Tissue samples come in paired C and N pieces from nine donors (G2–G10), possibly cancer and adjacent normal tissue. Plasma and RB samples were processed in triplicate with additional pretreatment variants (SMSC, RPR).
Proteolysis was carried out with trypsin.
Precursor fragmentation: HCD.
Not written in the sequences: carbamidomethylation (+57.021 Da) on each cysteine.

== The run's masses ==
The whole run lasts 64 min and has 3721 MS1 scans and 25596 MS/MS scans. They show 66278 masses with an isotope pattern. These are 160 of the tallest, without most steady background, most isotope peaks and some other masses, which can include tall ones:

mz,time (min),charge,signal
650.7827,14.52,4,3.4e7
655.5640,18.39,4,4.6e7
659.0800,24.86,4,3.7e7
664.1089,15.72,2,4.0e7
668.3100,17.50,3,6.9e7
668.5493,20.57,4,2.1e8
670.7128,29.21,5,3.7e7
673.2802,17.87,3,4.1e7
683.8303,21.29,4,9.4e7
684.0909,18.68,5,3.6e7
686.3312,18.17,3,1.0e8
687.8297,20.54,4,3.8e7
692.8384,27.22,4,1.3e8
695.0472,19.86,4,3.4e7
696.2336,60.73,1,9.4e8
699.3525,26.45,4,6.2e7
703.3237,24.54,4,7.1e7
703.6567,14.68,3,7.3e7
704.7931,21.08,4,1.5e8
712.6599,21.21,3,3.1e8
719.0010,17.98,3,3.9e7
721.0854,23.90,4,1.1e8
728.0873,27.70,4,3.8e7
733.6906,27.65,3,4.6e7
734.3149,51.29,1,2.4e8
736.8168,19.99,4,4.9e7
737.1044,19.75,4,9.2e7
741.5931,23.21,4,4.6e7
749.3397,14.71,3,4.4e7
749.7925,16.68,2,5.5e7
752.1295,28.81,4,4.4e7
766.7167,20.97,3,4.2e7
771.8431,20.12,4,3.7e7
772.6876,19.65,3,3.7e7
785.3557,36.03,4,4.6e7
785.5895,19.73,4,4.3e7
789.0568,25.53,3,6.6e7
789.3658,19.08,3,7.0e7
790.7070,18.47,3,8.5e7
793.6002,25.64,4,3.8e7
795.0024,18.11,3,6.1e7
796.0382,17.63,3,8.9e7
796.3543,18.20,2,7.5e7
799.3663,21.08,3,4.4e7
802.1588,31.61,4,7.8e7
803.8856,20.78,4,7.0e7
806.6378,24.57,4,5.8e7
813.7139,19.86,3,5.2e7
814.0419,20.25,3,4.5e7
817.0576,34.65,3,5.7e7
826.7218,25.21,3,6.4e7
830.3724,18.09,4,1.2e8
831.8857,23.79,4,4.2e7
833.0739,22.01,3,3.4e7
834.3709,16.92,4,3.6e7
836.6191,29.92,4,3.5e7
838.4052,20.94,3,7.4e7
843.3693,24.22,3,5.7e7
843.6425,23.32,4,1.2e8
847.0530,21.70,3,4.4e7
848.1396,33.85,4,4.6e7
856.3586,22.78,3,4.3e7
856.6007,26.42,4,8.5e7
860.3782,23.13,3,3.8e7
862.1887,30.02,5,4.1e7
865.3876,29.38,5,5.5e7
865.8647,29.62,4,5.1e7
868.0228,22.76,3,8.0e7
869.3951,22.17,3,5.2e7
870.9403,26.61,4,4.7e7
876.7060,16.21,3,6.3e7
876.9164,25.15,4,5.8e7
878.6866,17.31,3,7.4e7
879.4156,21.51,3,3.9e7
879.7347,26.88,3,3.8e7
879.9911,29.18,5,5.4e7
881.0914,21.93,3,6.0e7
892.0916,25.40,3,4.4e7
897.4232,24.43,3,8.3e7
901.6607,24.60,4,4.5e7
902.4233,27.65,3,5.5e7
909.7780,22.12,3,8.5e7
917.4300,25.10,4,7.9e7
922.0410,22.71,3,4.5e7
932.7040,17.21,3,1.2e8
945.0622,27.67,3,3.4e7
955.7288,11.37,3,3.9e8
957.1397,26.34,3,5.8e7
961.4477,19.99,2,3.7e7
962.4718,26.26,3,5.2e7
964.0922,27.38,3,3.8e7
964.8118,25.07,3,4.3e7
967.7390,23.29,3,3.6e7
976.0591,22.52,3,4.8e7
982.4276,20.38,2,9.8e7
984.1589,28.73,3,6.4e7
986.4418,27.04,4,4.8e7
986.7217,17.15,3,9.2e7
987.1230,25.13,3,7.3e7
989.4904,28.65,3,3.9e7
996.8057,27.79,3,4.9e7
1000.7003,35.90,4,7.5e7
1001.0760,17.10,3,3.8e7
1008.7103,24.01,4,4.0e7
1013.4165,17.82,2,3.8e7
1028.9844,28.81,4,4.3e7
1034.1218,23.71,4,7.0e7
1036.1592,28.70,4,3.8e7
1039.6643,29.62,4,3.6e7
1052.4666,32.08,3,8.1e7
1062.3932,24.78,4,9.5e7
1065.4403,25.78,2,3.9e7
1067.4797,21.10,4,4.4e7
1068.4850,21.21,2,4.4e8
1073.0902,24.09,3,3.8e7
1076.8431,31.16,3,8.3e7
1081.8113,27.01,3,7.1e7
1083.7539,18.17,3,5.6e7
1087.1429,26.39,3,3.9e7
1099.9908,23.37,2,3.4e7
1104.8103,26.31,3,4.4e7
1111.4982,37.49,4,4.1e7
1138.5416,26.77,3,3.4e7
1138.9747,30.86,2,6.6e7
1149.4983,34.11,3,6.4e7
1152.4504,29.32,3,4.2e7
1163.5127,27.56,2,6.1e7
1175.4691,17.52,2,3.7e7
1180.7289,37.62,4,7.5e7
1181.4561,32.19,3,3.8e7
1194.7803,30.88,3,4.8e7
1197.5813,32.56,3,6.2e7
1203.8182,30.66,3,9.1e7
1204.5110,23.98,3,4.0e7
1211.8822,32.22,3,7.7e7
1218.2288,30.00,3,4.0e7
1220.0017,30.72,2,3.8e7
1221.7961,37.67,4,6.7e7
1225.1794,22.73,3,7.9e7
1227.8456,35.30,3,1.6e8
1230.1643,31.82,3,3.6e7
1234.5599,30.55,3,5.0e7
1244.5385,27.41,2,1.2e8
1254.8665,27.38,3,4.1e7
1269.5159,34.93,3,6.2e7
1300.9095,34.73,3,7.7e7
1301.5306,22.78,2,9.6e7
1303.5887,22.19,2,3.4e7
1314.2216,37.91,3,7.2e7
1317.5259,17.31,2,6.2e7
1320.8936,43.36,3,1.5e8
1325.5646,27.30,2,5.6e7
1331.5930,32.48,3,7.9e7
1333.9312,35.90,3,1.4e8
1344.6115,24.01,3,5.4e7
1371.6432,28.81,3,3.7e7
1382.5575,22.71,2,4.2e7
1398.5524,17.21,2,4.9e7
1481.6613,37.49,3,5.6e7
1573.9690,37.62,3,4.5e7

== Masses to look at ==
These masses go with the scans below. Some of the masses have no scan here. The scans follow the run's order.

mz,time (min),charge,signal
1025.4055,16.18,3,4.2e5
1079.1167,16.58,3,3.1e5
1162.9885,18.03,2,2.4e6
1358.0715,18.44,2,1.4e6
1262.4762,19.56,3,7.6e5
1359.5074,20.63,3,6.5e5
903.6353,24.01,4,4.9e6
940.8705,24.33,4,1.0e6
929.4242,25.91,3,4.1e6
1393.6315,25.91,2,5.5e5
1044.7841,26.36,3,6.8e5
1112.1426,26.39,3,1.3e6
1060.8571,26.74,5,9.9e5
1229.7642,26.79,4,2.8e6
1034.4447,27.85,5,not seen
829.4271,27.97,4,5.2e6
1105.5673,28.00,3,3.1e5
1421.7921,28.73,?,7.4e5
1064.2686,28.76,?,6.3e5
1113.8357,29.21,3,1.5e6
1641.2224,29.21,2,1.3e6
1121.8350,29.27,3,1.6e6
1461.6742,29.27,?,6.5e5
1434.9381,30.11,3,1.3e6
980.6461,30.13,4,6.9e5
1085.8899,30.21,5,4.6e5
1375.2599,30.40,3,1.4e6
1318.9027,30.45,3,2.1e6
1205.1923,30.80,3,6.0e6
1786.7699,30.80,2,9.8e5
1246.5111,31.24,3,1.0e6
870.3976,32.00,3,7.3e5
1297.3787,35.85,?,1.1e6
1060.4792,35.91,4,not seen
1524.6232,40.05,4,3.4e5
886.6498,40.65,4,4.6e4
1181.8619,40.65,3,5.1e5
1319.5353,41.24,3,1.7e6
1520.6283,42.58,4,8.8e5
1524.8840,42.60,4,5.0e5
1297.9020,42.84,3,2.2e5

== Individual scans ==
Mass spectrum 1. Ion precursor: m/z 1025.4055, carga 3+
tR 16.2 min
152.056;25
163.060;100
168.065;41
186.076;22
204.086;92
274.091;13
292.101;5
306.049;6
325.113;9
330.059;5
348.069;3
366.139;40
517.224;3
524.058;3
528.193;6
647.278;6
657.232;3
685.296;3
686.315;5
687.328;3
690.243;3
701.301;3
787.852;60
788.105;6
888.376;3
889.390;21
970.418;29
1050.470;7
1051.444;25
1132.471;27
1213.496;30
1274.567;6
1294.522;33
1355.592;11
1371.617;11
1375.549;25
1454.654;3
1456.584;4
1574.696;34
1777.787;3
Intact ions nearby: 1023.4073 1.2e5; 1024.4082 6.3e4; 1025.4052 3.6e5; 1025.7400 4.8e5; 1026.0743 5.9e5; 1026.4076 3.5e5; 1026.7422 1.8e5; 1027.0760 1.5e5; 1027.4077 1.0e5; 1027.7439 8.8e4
Fragment annotation: 685.30 y5, 970.42 y8, 517.22 b5, 687.33 b7, 168.07 oxonium HexNAc-2H2O, 186.08 oxonium HexNAc-H2O, 204.09 oxonium HexNAc, 366.14 oxonium HexHexNAc, 528.19 oxonium Hex2HexNAc, 647.28 Y3³⁺, 686.32 Y0²⁺, 701.30 Y4³⁺, 787.85 Y1²⁺, 889.39 Y2²⁺, 1051.44 Y4²⁺, 1132.47 Y5²⁺, 1371.62 Y0, 1574.70 Y1, 1777.79 Y2
Sequence: DTGKDAVNCTYK carrying about 1703 Da of N-glycan of unsettled composition
Estimated probability: 90%

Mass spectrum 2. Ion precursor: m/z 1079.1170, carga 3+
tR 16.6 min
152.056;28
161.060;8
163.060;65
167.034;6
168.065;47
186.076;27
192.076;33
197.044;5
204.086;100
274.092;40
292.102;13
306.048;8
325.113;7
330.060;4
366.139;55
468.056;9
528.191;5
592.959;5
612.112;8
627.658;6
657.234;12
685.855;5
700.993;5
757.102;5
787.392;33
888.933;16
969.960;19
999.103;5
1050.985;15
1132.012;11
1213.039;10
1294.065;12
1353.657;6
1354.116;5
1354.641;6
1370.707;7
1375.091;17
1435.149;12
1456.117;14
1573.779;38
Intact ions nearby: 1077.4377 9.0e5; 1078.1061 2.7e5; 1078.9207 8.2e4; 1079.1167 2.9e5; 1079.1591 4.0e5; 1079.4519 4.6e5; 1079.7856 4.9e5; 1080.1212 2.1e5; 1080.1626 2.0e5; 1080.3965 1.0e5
Fragment annotation: nothing assigned
Sequence: unidentified

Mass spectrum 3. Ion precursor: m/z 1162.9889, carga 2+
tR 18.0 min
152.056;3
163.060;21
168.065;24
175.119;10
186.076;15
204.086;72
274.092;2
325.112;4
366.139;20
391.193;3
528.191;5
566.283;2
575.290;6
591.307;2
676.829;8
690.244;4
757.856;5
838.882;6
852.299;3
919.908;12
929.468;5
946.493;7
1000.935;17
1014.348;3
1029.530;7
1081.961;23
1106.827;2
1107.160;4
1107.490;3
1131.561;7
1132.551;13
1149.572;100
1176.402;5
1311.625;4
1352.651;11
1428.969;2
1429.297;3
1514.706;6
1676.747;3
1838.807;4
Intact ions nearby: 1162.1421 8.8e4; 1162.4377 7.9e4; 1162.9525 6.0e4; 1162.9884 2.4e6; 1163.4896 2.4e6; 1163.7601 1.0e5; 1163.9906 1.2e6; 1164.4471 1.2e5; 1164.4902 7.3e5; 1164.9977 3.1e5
Fragment annotation: 175.12 y1, 391.19 y3, 591.31 y5, 168.07 oxonium HexNAc-2H2O, 186.08 oxonium HexNAc-H2O, 204.09 oxonium HexNAc, 366.14 oxonium HexHexNAc, 528.19 oxonium Hex2HexNAc, 575.29 Y1²⁺, 676.83 Y2²⁺, 757.86 Y3²⁺, 838.88 Y4²⁺, 919.91 Y5²⁺, 946.49 Y0, 1149.57 Y1, 1352.65 Y2, 1514.71 Y3, 1676.75 Y4, 1838.81 Y5
Sequence: QN[+1378.4757]LTVTDR
Estimated probability: 90%

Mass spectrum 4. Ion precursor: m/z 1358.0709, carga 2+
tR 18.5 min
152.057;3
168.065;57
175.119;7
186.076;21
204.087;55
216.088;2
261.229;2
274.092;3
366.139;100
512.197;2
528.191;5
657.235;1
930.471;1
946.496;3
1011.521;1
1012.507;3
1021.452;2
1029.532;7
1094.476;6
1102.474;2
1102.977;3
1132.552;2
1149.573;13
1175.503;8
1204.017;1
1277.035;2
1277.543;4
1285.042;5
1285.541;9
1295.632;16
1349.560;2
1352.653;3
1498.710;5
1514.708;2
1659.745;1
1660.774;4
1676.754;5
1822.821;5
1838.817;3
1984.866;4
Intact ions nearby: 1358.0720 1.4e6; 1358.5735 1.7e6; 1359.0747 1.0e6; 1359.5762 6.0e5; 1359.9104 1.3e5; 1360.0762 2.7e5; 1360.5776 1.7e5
Fragment annotation: nothing assigned
Sequence: no peptide assigned

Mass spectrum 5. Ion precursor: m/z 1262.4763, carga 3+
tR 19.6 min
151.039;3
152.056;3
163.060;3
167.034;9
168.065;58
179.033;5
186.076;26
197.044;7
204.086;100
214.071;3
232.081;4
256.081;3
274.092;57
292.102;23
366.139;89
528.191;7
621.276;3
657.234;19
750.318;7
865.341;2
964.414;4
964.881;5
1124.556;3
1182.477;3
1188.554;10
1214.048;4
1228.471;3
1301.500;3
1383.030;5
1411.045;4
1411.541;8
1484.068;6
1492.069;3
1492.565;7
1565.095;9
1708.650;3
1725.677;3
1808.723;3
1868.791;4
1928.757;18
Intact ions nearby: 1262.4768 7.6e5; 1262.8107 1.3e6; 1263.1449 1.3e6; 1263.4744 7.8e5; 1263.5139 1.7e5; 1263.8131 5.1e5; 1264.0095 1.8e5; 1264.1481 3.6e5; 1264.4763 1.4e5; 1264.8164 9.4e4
Fragment annotation: 621.28 y6, 750.32 y7, 865.34 y8, 964.41 y9, 168.07 oxonium HexNAc-2H2O, 186.08 oxonium HexNAc-H2O, 204.09 oxonium HexNAc, 274.09 oxonium NeuAc-H2O, 292.10 oxonium NeuAc, 366.14 oxonium HexHexNAc, 528.19 oxonium Hex2HexNAc, 657.23 oxonium HexHexNAcNeuAc, 964.88 Y1²⁺, 1228.47 Y4²⁺, 1725.68 Y0, 1928.76 Y1
Sequence: VN[+2059.7349]GSCEDVDECATGGR
Estimated probability: 90%

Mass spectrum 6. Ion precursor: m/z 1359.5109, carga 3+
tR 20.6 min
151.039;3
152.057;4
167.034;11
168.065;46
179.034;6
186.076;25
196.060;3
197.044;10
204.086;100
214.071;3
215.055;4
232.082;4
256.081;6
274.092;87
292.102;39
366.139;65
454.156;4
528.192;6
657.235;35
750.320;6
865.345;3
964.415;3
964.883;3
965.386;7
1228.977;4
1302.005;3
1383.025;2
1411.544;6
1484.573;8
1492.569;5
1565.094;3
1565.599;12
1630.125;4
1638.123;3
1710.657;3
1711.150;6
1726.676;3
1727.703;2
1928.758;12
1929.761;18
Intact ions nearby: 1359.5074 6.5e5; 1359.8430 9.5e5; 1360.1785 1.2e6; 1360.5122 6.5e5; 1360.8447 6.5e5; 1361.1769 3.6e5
Fragment annotation: nothing assigned
Sequence: no peptide assigned

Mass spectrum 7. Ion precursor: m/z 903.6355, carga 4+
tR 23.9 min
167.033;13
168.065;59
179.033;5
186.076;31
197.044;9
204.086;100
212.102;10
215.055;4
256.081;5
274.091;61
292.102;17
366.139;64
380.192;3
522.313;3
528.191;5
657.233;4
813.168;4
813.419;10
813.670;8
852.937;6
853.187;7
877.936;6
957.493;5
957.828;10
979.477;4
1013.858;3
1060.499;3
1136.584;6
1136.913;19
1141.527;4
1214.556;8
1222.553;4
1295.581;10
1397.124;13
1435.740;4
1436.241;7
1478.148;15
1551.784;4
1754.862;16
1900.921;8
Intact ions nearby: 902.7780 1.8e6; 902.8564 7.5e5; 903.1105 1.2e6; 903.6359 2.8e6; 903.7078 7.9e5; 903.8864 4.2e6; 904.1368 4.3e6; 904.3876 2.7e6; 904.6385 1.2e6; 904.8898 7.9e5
Fragment annotation: nothing assigned
Sequence: no peptide assigned

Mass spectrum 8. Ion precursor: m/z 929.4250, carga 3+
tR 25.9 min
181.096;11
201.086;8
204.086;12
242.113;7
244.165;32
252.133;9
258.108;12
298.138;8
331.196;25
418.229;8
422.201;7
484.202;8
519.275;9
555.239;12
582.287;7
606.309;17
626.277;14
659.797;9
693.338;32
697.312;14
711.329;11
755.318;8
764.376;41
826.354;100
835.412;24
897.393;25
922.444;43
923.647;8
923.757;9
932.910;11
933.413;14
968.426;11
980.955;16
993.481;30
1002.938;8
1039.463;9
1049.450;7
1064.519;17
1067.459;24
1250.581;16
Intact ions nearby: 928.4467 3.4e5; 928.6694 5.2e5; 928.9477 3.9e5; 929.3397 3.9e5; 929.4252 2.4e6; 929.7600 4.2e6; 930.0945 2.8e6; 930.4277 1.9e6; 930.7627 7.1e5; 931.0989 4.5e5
Fragment annotation: 244.17 y2, 331.20 y3, 418.23 y4, 519.28 y5, 606.31 y6, 693.34 y7, 764.38 y8, 835.41 y9, 922.44 y10, 993.48 y11, 1064.52 y12, 1250.58 y14, 980.96 y22²⁺, 555.24 b6, 626.28 b7, 697.31 b8, 826.35 b9, 1067.46 b12, 1049.45 b12-H2O, 1039.46 a12, 201.09 AE internal, 242.11 PGS internal, 258.11 AEG internal, 298.14 PAE internal, 484.20 PAEGE internal
Sequence: APAEGEAAEPGSPTAAEGEAASAASSTSSPK
Estimated probability: 99%

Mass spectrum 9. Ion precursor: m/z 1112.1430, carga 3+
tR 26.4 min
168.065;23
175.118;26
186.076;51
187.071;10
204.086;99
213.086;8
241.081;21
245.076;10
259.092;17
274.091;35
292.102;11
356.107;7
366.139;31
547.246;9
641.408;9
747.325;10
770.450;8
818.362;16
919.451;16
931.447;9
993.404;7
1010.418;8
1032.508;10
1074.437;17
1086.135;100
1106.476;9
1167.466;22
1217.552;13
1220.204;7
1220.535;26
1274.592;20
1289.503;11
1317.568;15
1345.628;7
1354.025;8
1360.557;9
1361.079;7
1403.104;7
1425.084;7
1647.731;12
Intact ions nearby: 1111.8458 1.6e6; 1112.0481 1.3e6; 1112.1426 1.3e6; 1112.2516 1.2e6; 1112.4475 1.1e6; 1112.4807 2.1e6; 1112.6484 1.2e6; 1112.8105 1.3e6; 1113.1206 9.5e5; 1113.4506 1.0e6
Fragment annotation: 175.12 y1, 547.25 y5, 747.33 y7, 818.36 y8, 931.45 y9, 1274.59 y13, 1345.63 y14, 1403.10 y27²⁺, 1106.48 precursor-NH3³⁺
Sequence: GNTQEDAADGEQREEEETAGGQTLAAEAEGDR
Estimated probability: 90%

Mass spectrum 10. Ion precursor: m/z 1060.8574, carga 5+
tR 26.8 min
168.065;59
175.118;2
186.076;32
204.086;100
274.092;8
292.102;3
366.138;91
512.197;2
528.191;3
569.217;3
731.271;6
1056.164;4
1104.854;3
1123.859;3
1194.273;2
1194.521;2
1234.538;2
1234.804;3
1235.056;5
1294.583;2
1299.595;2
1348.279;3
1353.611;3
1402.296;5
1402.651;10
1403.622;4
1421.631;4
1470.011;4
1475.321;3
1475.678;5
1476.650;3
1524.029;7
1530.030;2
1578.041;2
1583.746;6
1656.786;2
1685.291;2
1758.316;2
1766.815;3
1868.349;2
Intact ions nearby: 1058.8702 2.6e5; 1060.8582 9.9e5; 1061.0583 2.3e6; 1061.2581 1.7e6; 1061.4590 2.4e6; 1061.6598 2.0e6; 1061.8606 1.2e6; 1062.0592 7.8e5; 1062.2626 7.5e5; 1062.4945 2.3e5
Fragment annotation: nothing assigned
Sequence: unassigned

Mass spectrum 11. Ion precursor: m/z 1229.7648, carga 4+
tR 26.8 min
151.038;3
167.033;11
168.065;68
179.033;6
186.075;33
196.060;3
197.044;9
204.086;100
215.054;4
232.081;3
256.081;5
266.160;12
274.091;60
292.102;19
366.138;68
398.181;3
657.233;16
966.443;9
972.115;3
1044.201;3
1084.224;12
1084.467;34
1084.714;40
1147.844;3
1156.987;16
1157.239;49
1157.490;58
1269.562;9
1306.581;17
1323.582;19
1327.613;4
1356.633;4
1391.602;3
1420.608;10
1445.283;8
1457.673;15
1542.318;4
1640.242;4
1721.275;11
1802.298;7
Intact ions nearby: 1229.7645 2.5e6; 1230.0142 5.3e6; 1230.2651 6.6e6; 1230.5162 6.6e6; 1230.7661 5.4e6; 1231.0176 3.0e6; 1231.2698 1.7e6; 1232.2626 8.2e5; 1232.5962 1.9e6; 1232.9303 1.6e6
Fragment annotation: nothing assigned
Sequence: none found

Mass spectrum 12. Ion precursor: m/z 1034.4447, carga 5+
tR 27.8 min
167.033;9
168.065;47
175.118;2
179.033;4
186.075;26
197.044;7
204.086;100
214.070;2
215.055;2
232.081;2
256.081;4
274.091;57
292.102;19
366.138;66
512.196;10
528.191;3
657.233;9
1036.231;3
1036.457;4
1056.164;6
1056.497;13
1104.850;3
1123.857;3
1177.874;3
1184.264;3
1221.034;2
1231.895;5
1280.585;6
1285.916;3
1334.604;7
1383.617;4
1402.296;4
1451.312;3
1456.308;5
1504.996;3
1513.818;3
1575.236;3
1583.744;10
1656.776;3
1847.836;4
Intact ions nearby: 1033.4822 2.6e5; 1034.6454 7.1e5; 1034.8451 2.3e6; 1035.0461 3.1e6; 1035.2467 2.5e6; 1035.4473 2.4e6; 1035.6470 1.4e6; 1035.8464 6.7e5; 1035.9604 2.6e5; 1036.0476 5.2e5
Fragment annotation: nothing assigned
Sequence: no confident match

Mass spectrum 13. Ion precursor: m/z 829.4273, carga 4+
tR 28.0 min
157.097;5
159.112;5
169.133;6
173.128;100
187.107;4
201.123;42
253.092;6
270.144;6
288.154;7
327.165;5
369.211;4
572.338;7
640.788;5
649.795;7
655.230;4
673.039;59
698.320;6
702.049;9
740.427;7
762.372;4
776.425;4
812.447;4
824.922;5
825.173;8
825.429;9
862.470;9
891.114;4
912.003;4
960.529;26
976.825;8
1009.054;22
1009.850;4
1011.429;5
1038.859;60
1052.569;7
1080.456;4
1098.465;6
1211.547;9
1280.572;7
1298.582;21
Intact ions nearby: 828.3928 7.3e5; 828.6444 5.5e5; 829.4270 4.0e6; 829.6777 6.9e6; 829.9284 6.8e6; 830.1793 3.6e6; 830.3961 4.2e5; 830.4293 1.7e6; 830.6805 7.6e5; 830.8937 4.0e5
Fragment annotation: 572.34 y5, 740.43 y7, 776.43 y14²⁺, 862.47 y16²⁺, 912.00 y17²⁺, 960.53 y18²⁺, 1009.05 y19²⁺, 673.04 y19³⁺, 1052.57 y20²⁺, 702.05 y20³⁺, 891.11 y25³⁺, 976.83 y28³⁺, 1009.85 y29³⁺, 1038.86 y30³⁺, 201.12 b2, 288.15 b3, 1211.55 b12, 1298.58 b13, 649.80 b13²⁺, 698.32 b14²⁺, 270.14 b3-H2O, 369.21 b4-H2O, 1280.57 b13-H2O, 640.79 b13-H2O²⁺, 173.13 a2, 824.92 precursor-H2O⁴⁺, 825.17 precursor-NH3⁴⁺, 159.11 VS-CO internal, 187.11 VS internal, 253.09 HD internal, 825.43 precursor-NH3⁴⁺+i
Sequence: TVSVSAVHDEGESPPVTAQETTRPVPAPTNLK
Estimated probability: 90%

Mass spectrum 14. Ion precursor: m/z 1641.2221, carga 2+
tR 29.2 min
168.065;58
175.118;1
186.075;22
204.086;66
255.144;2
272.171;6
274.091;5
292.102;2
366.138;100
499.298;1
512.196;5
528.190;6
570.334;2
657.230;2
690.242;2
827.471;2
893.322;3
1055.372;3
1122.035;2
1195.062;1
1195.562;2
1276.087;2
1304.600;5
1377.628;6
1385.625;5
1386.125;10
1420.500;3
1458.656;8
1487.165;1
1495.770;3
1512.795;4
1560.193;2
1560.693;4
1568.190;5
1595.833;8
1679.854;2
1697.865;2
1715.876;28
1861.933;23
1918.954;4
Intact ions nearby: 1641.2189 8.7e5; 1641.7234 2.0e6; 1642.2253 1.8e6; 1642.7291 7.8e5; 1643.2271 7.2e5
Fragment annotation: 175.12 y1, 272.17 y2, 499.30 y4, 570.33 y5, 827.47 y8, 255.14 y2-NH3, 168.07 oxonium HexNAc-2H2O, 186.08 oxonium HexNAc-H2O, 204.09 oxonium HexNAc, 366.14 oxonium HexHexNAc, 512.20 oxonium HexHexNAcFuc, 528.19 oxonium Hex2HexNAc, 1122.04 Y4²⁺, 1512.80 Y0, 1715.88 Y1, 1861.93 Y1+Fuc, 1918.95 Y2
Sequence: ITDIENGSLANIPR, glycosylated (about 1769 Da of glycan, composition uncertain)
Estimated probability: 90%

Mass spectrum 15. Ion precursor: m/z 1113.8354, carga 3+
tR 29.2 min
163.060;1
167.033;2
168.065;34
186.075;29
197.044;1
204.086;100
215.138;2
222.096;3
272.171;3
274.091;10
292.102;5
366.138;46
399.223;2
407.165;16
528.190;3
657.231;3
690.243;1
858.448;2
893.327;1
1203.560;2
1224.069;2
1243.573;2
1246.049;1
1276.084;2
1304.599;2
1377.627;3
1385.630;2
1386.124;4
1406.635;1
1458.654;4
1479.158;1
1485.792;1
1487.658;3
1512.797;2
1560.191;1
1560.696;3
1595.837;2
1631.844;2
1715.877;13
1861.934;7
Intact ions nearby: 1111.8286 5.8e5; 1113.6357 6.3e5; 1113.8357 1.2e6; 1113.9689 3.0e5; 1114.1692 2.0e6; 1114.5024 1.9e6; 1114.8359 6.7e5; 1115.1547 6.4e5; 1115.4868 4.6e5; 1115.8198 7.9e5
Fragment annotation: nothing assigned
Sequence: not identified

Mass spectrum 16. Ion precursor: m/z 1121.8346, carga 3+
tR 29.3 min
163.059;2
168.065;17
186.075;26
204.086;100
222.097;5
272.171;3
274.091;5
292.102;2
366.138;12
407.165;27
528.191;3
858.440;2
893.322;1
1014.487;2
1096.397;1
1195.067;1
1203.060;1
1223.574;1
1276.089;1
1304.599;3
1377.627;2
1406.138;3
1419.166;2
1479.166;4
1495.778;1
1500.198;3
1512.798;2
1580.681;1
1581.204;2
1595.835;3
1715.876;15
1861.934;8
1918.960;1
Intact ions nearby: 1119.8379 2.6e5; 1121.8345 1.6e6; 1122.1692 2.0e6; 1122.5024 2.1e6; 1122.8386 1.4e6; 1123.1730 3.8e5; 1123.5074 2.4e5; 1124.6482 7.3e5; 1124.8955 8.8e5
Fragment annotation: nothing assigned
Sequence: no reliable match

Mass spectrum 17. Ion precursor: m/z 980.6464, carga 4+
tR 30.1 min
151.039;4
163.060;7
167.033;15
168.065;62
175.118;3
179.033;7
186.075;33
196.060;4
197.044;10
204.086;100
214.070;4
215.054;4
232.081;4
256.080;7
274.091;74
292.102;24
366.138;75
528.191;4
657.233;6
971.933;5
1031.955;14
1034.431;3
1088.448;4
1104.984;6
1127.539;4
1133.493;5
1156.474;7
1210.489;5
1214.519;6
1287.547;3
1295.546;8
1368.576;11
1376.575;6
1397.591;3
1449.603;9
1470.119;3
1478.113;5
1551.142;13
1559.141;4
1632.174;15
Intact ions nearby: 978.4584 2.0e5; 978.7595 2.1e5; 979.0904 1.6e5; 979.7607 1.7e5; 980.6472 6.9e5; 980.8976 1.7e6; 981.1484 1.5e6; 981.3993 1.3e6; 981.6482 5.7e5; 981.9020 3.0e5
Fragment annotation: nothing assigned
Sequence: unassigned

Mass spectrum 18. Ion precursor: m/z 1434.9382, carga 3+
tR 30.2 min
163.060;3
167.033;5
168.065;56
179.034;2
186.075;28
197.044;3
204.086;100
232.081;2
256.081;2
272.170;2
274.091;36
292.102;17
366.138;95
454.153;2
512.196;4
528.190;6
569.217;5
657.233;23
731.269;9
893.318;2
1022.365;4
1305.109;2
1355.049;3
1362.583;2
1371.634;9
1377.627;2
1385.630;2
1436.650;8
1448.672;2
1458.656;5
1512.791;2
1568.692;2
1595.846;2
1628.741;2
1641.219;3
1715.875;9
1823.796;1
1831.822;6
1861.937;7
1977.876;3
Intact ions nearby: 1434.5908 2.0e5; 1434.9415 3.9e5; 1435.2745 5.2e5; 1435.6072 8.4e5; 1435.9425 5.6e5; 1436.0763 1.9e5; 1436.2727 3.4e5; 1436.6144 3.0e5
Fragment annotation: nothing assigned
Sequence: unassigned

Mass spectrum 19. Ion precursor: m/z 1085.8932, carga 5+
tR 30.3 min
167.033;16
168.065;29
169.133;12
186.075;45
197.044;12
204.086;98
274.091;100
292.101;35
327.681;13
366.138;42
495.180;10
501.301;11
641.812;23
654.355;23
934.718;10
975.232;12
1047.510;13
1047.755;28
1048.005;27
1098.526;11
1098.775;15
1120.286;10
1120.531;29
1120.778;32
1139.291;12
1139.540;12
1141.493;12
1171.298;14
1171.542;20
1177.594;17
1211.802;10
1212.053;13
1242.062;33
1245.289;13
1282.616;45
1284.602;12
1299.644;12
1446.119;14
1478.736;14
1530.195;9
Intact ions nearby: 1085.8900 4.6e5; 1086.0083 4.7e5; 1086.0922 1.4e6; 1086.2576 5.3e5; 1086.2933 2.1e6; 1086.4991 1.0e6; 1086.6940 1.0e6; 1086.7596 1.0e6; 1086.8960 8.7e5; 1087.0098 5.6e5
Fragment annotation: nothing assigned
Sequence: none found

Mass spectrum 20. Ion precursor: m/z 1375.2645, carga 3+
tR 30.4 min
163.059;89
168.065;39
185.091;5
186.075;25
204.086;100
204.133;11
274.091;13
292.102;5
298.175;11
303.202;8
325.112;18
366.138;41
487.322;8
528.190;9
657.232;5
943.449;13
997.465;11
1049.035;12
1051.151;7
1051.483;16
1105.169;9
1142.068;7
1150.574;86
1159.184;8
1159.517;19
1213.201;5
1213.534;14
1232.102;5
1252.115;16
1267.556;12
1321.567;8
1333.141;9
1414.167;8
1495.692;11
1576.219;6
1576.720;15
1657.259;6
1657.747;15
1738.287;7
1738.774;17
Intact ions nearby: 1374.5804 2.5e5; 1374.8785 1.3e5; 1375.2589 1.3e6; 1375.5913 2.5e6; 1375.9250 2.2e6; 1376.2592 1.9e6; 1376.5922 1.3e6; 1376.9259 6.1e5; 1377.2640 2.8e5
Fragment annotation: 204.13 y2, 303.20 y3, 487.32 y5, 1159.52 b10, 185.09 b2-H2O, 298.18 b3-H2O, 168.07 oxonium HexNAc-2H2O, 186.08 oxonium HexNAc-H2O, 204.09 oxonium HexNAc, 366.14 oxonium HexHexNAc, 528.19 oxonium Hex2HexNAc, 1049.04 Y0²⁺, 1150.57 Y1²⁺, 1252.12 Y2²⁺, 1333.14 Y3²⁺, 1414.17 Y4²⁺
Sequence: TTLVDNNTWNNSHIALVGK carrying about 2027 Da of N-glycan of unsettled composition
Estimated probability: 90%

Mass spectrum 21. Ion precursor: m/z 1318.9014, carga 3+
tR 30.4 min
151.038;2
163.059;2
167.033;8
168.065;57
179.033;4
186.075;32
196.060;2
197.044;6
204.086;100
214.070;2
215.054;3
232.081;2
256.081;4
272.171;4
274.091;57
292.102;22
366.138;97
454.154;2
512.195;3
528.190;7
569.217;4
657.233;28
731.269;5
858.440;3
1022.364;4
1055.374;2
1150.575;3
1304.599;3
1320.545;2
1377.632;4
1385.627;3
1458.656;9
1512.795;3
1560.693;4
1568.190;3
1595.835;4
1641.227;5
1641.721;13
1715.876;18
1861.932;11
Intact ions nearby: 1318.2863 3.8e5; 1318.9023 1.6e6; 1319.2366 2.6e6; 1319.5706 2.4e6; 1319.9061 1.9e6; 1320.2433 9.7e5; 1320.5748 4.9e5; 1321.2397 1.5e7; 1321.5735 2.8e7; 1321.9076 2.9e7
Fragment annotation: nothing assigned
Sequence: no peptide assigned

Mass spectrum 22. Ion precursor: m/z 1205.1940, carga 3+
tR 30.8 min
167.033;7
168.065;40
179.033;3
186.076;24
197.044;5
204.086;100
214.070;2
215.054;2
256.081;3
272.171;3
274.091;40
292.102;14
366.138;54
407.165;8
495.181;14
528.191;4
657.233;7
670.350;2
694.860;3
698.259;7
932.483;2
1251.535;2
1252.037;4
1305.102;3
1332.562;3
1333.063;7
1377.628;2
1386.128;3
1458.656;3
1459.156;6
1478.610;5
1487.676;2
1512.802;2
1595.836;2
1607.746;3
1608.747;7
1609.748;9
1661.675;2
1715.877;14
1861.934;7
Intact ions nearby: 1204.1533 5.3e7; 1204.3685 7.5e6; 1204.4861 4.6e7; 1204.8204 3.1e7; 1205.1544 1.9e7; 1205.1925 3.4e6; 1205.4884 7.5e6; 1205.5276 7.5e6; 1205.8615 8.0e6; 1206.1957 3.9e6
Fragment annotation: nothing assigned
Sequence: unidentified

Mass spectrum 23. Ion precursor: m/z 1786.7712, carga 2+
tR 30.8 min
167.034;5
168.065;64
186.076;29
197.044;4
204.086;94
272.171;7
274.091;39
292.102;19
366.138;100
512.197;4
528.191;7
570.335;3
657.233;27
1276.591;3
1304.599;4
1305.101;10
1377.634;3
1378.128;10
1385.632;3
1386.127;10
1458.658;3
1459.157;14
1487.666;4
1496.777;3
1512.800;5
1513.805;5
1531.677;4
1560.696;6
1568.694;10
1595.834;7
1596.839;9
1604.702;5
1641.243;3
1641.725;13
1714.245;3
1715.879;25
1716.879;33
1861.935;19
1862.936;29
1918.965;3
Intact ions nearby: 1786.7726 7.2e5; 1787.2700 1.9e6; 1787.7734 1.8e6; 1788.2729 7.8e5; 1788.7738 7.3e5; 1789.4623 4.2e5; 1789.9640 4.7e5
Fragment annotation: nothing assigned
Sequence: unknown

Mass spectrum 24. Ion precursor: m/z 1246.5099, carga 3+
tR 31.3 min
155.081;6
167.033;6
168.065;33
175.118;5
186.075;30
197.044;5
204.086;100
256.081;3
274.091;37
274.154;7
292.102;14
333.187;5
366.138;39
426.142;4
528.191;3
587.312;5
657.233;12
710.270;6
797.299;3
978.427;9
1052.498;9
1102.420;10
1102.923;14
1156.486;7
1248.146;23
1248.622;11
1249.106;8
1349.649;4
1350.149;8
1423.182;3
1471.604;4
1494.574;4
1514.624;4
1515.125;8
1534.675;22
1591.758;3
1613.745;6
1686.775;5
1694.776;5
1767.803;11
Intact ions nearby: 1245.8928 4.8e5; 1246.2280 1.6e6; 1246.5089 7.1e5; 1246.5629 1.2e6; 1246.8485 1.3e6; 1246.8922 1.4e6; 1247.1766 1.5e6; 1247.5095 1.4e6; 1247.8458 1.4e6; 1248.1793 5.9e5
Fragment annotation: 175.12 y1, 333.19 y3, 978.43 y8, 1534.68 y14, 1514.62 y27²⁺, 426.14 b4, 710.27 b6, 797.30 b7, 1102.42 b19²⁺, 1102.92 b19²⁺+i, 1515.13 y27²⁺+i
Sequence: CQ[-17.0265]PGFHSLTEAGCRPCSCDPSGSIDECNIETGR
Estimated probability: 35%

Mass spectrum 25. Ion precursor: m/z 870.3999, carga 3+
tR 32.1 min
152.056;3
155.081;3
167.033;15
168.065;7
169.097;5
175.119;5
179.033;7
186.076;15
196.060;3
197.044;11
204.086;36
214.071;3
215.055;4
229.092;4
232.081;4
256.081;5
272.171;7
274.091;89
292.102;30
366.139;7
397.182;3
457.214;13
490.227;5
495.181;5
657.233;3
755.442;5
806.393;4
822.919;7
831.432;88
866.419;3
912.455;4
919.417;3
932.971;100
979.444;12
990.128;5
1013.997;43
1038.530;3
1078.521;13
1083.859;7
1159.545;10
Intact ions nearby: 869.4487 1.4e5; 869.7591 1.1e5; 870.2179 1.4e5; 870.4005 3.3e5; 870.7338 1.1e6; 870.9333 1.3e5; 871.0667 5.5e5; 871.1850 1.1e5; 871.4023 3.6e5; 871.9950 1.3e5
Fragment annotation: nothing assigned
Sequence: unidentified

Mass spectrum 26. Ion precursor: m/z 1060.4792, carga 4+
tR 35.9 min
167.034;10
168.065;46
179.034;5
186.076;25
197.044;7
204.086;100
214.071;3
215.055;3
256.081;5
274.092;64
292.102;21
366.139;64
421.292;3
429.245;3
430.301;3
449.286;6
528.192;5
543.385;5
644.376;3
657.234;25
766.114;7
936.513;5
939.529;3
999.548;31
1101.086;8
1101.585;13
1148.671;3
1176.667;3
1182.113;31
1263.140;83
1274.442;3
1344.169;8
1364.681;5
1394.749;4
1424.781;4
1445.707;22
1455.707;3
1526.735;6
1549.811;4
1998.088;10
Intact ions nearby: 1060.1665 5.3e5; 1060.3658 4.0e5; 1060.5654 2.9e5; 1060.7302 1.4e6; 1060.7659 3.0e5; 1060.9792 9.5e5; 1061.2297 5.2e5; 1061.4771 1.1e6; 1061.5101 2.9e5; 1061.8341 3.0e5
Fragment annotation: 430.30 y4, 543.39 y5, 449.29 b4, 421.29 a4, 168.07 oxonium HexNAc-2H2O, 186.08 oxonium HexNAc-H2O, 204.09 oxonium HexNAc, 366.14 oxonium HexHexNAc, 528.19 oxonium Hex2HexNAc, 999.55 Y1²⁺, 1101.09 Y2²⁺, 1182.11 Y3²⁺, 1263.14 Y4²⁺, 1344.17 Y5²⁺, 1998.09 Y1, 1101.59 Y2²⁺+i
Sequence: VVLHPNYSQVDIGLIK plus an N-glycan near 2442 Da; its composition is open, taking the precursor as the M+2 isotope peak
Estimated probability: 90%

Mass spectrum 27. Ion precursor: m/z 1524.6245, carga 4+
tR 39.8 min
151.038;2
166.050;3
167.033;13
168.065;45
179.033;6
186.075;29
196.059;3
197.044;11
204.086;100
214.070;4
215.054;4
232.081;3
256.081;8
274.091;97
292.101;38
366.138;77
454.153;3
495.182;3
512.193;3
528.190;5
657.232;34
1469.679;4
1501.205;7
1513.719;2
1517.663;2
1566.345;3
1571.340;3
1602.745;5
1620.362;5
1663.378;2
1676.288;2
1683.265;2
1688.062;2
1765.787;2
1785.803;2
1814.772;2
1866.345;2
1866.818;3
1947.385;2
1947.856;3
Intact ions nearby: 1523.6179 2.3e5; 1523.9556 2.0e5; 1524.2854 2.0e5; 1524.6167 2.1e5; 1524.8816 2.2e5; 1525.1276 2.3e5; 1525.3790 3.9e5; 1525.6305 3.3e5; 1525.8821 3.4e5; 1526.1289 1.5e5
Fragment annotation: nothing assigned
Sequence: no confident match

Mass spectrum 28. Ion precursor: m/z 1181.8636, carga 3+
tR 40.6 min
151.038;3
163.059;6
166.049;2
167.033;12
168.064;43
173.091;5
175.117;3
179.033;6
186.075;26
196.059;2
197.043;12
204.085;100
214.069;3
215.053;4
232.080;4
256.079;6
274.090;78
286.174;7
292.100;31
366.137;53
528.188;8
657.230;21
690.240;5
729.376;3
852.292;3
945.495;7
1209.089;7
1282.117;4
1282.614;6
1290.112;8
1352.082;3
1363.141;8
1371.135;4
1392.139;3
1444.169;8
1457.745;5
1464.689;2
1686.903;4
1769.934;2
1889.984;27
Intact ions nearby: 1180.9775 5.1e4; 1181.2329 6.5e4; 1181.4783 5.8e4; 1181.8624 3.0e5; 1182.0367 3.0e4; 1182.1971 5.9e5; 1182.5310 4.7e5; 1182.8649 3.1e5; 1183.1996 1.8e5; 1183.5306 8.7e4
Fragment annotation: 175.12 y1, 173.09 b2, 286.17 b3, 168.06 oxonium HexNAc-2H2O, 186.08 oxonium HexNAc-H2O, 204.09 oxonium HexNAc, 274.09 oxonium NeuAc-H2O, 292.10 oxonium NeuAc, 366.14 oxonium HexHexNAc, 528.19 oxonium Hex2HexNAc, 657.23 oxonium HexHexNAcNeuAc, 945.50 Y1²⁺, 1209.09 Y4²⁺, 1290.11 Y5²⁺, 1686.90 Y0, 1889.98 Y1
Sequence: TALFPDLLAQGN[+1856.6556]ASLR
Estimated probability: 90%

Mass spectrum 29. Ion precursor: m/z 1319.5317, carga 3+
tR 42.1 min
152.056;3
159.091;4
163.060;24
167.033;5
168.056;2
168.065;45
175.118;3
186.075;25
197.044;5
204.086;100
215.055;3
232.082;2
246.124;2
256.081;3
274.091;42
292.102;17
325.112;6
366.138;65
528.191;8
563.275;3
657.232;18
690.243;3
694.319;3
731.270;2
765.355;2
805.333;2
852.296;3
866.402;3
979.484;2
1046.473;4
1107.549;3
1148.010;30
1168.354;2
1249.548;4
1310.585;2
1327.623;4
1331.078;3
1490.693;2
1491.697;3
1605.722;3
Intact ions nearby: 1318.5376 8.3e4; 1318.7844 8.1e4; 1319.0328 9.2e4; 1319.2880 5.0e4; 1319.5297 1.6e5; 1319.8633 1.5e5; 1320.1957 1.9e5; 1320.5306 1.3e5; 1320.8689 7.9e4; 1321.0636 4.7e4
Fragment annotation: nothing assigned
Sequence: unassigned

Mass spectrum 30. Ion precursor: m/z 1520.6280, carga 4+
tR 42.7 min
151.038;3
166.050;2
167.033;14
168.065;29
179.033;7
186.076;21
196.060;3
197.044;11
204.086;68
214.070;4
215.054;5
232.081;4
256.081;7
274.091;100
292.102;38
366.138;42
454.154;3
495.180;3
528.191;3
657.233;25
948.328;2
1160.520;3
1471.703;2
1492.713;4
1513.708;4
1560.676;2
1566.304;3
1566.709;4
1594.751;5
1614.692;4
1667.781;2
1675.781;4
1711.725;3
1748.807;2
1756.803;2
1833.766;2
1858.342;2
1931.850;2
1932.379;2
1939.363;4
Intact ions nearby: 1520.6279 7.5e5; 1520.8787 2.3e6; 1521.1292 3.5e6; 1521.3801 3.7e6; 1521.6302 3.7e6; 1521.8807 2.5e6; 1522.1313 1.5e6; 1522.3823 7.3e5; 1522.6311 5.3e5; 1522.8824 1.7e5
Fragment annotation: nothing assigned
Sequence: not identified

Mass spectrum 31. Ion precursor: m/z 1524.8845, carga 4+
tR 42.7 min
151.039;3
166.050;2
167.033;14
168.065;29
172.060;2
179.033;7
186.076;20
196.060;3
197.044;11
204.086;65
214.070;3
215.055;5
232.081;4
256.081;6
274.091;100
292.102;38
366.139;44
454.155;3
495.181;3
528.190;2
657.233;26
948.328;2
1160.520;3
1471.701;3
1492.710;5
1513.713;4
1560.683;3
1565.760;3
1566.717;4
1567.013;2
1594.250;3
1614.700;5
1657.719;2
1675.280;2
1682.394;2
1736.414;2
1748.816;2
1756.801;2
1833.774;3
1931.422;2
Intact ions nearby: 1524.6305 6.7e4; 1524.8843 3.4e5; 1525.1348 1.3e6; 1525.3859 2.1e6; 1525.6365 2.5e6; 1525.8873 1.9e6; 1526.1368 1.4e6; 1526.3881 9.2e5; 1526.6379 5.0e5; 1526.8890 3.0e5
Fragment annotation: nothing assigned
Sequence: not identified

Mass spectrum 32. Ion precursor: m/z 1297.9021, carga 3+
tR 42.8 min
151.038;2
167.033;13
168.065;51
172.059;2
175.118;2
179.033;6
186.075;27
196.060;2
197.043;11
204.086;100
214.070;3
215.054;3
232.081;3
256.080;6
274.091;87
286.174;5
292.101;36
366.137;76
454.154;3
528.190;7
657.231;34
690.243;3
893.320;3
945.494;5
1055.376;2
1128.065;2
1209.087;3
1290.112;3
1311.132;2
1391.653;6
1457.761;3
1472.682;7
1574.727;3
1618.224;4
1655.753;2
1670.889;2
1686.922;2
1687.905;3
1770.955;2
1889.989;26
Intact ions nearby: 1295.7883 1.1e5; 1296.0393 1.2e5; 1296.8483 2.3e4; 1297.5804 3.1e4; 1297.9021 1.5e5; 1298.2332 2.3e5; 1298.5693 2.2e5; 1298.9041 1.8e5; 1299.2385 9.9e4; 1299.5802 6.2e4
Fragment annotation: nothing assigned
Sequence: no peptide assigned

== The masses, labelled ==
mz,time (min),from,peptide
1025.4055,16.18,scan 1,"DTGKDAVNCTYK with an N-glycan of about 1703 Da, composition not settled"
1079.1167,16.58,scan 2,unlabelled
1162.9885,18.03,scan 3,QN[+1378.4757]LTVTDR
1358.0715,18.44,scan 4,unlabelled
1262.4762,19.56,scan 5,VN[+2059.7349]GSCEDVDECATGGR
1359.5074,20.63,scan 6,unlabelled
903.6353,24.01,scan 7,unlabelled
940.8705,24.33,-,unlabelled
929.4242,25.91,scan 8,APAEGEAAEPGSPTAAEGEAASAASSTSSPK
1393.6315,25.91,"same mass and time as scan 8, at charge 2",APAEGEAAEPGSPTAAEGEAASAASSTSSPK
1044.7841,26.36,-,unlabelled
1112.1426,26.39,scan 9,GNTQEDAADGEQREEEETAGGQTLAAEAEGDR
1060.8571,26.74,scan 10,unlabelled
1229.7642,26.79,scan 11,unlabelled
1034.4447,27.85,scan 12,unlabelled
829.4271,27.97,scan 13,TVSVSAVHDEGESPPVTAQETTRPVPAPTNLK
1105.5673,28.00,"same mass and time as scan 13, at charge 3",TVSVSAVHDEGESPPVTAQETTRPVPAPTNLK
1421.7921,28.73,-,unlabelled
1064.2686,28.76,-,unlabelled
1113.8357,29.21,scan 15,unlabelled
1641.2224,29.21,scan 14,"ITDIENGSLANIPR with an N-glycan of about 1769 Da, composition not settled"
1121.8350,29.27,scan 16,unlabelled
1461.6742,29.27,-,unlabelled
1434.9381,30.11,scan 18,unlabelled
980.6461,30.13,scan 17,unlabelled
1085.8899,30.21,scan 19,unlabelled
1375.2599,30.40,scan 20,"TTLVDNNTWNNSHIALVGK with an N-glycan of about 2027 Da, composition not settled"
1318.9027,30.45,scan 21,unlabelled
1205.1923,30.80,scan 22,unlabelled
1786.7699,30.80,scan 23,unlabelled
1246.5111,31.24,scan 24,CQ[-17.0265]PGFHSLTEAGCRPCSCDPSGSIDECNIETGR (only a guess)
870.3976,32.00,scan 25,unlabelled
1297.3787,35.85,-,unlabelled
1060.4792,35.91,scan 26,"VVLHPNYSQVDIGLIK, glycosylated (about 2442 Da of glycan, composition uncertain), taking the precursor as the M+2 isotope peak"
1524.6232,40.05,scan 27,unlabelled
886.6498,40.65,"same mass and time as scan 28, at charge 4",TALFPDLLAQGN[+1856.6556]ASLR
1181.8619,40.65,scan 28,TALFPDLLAQGN[+1856.6556]ASLR
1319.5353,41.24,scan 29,unlabelled
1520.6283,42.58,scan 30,unlabelled
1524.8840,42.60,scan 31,unlabelled
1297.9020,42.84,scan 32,unlabelled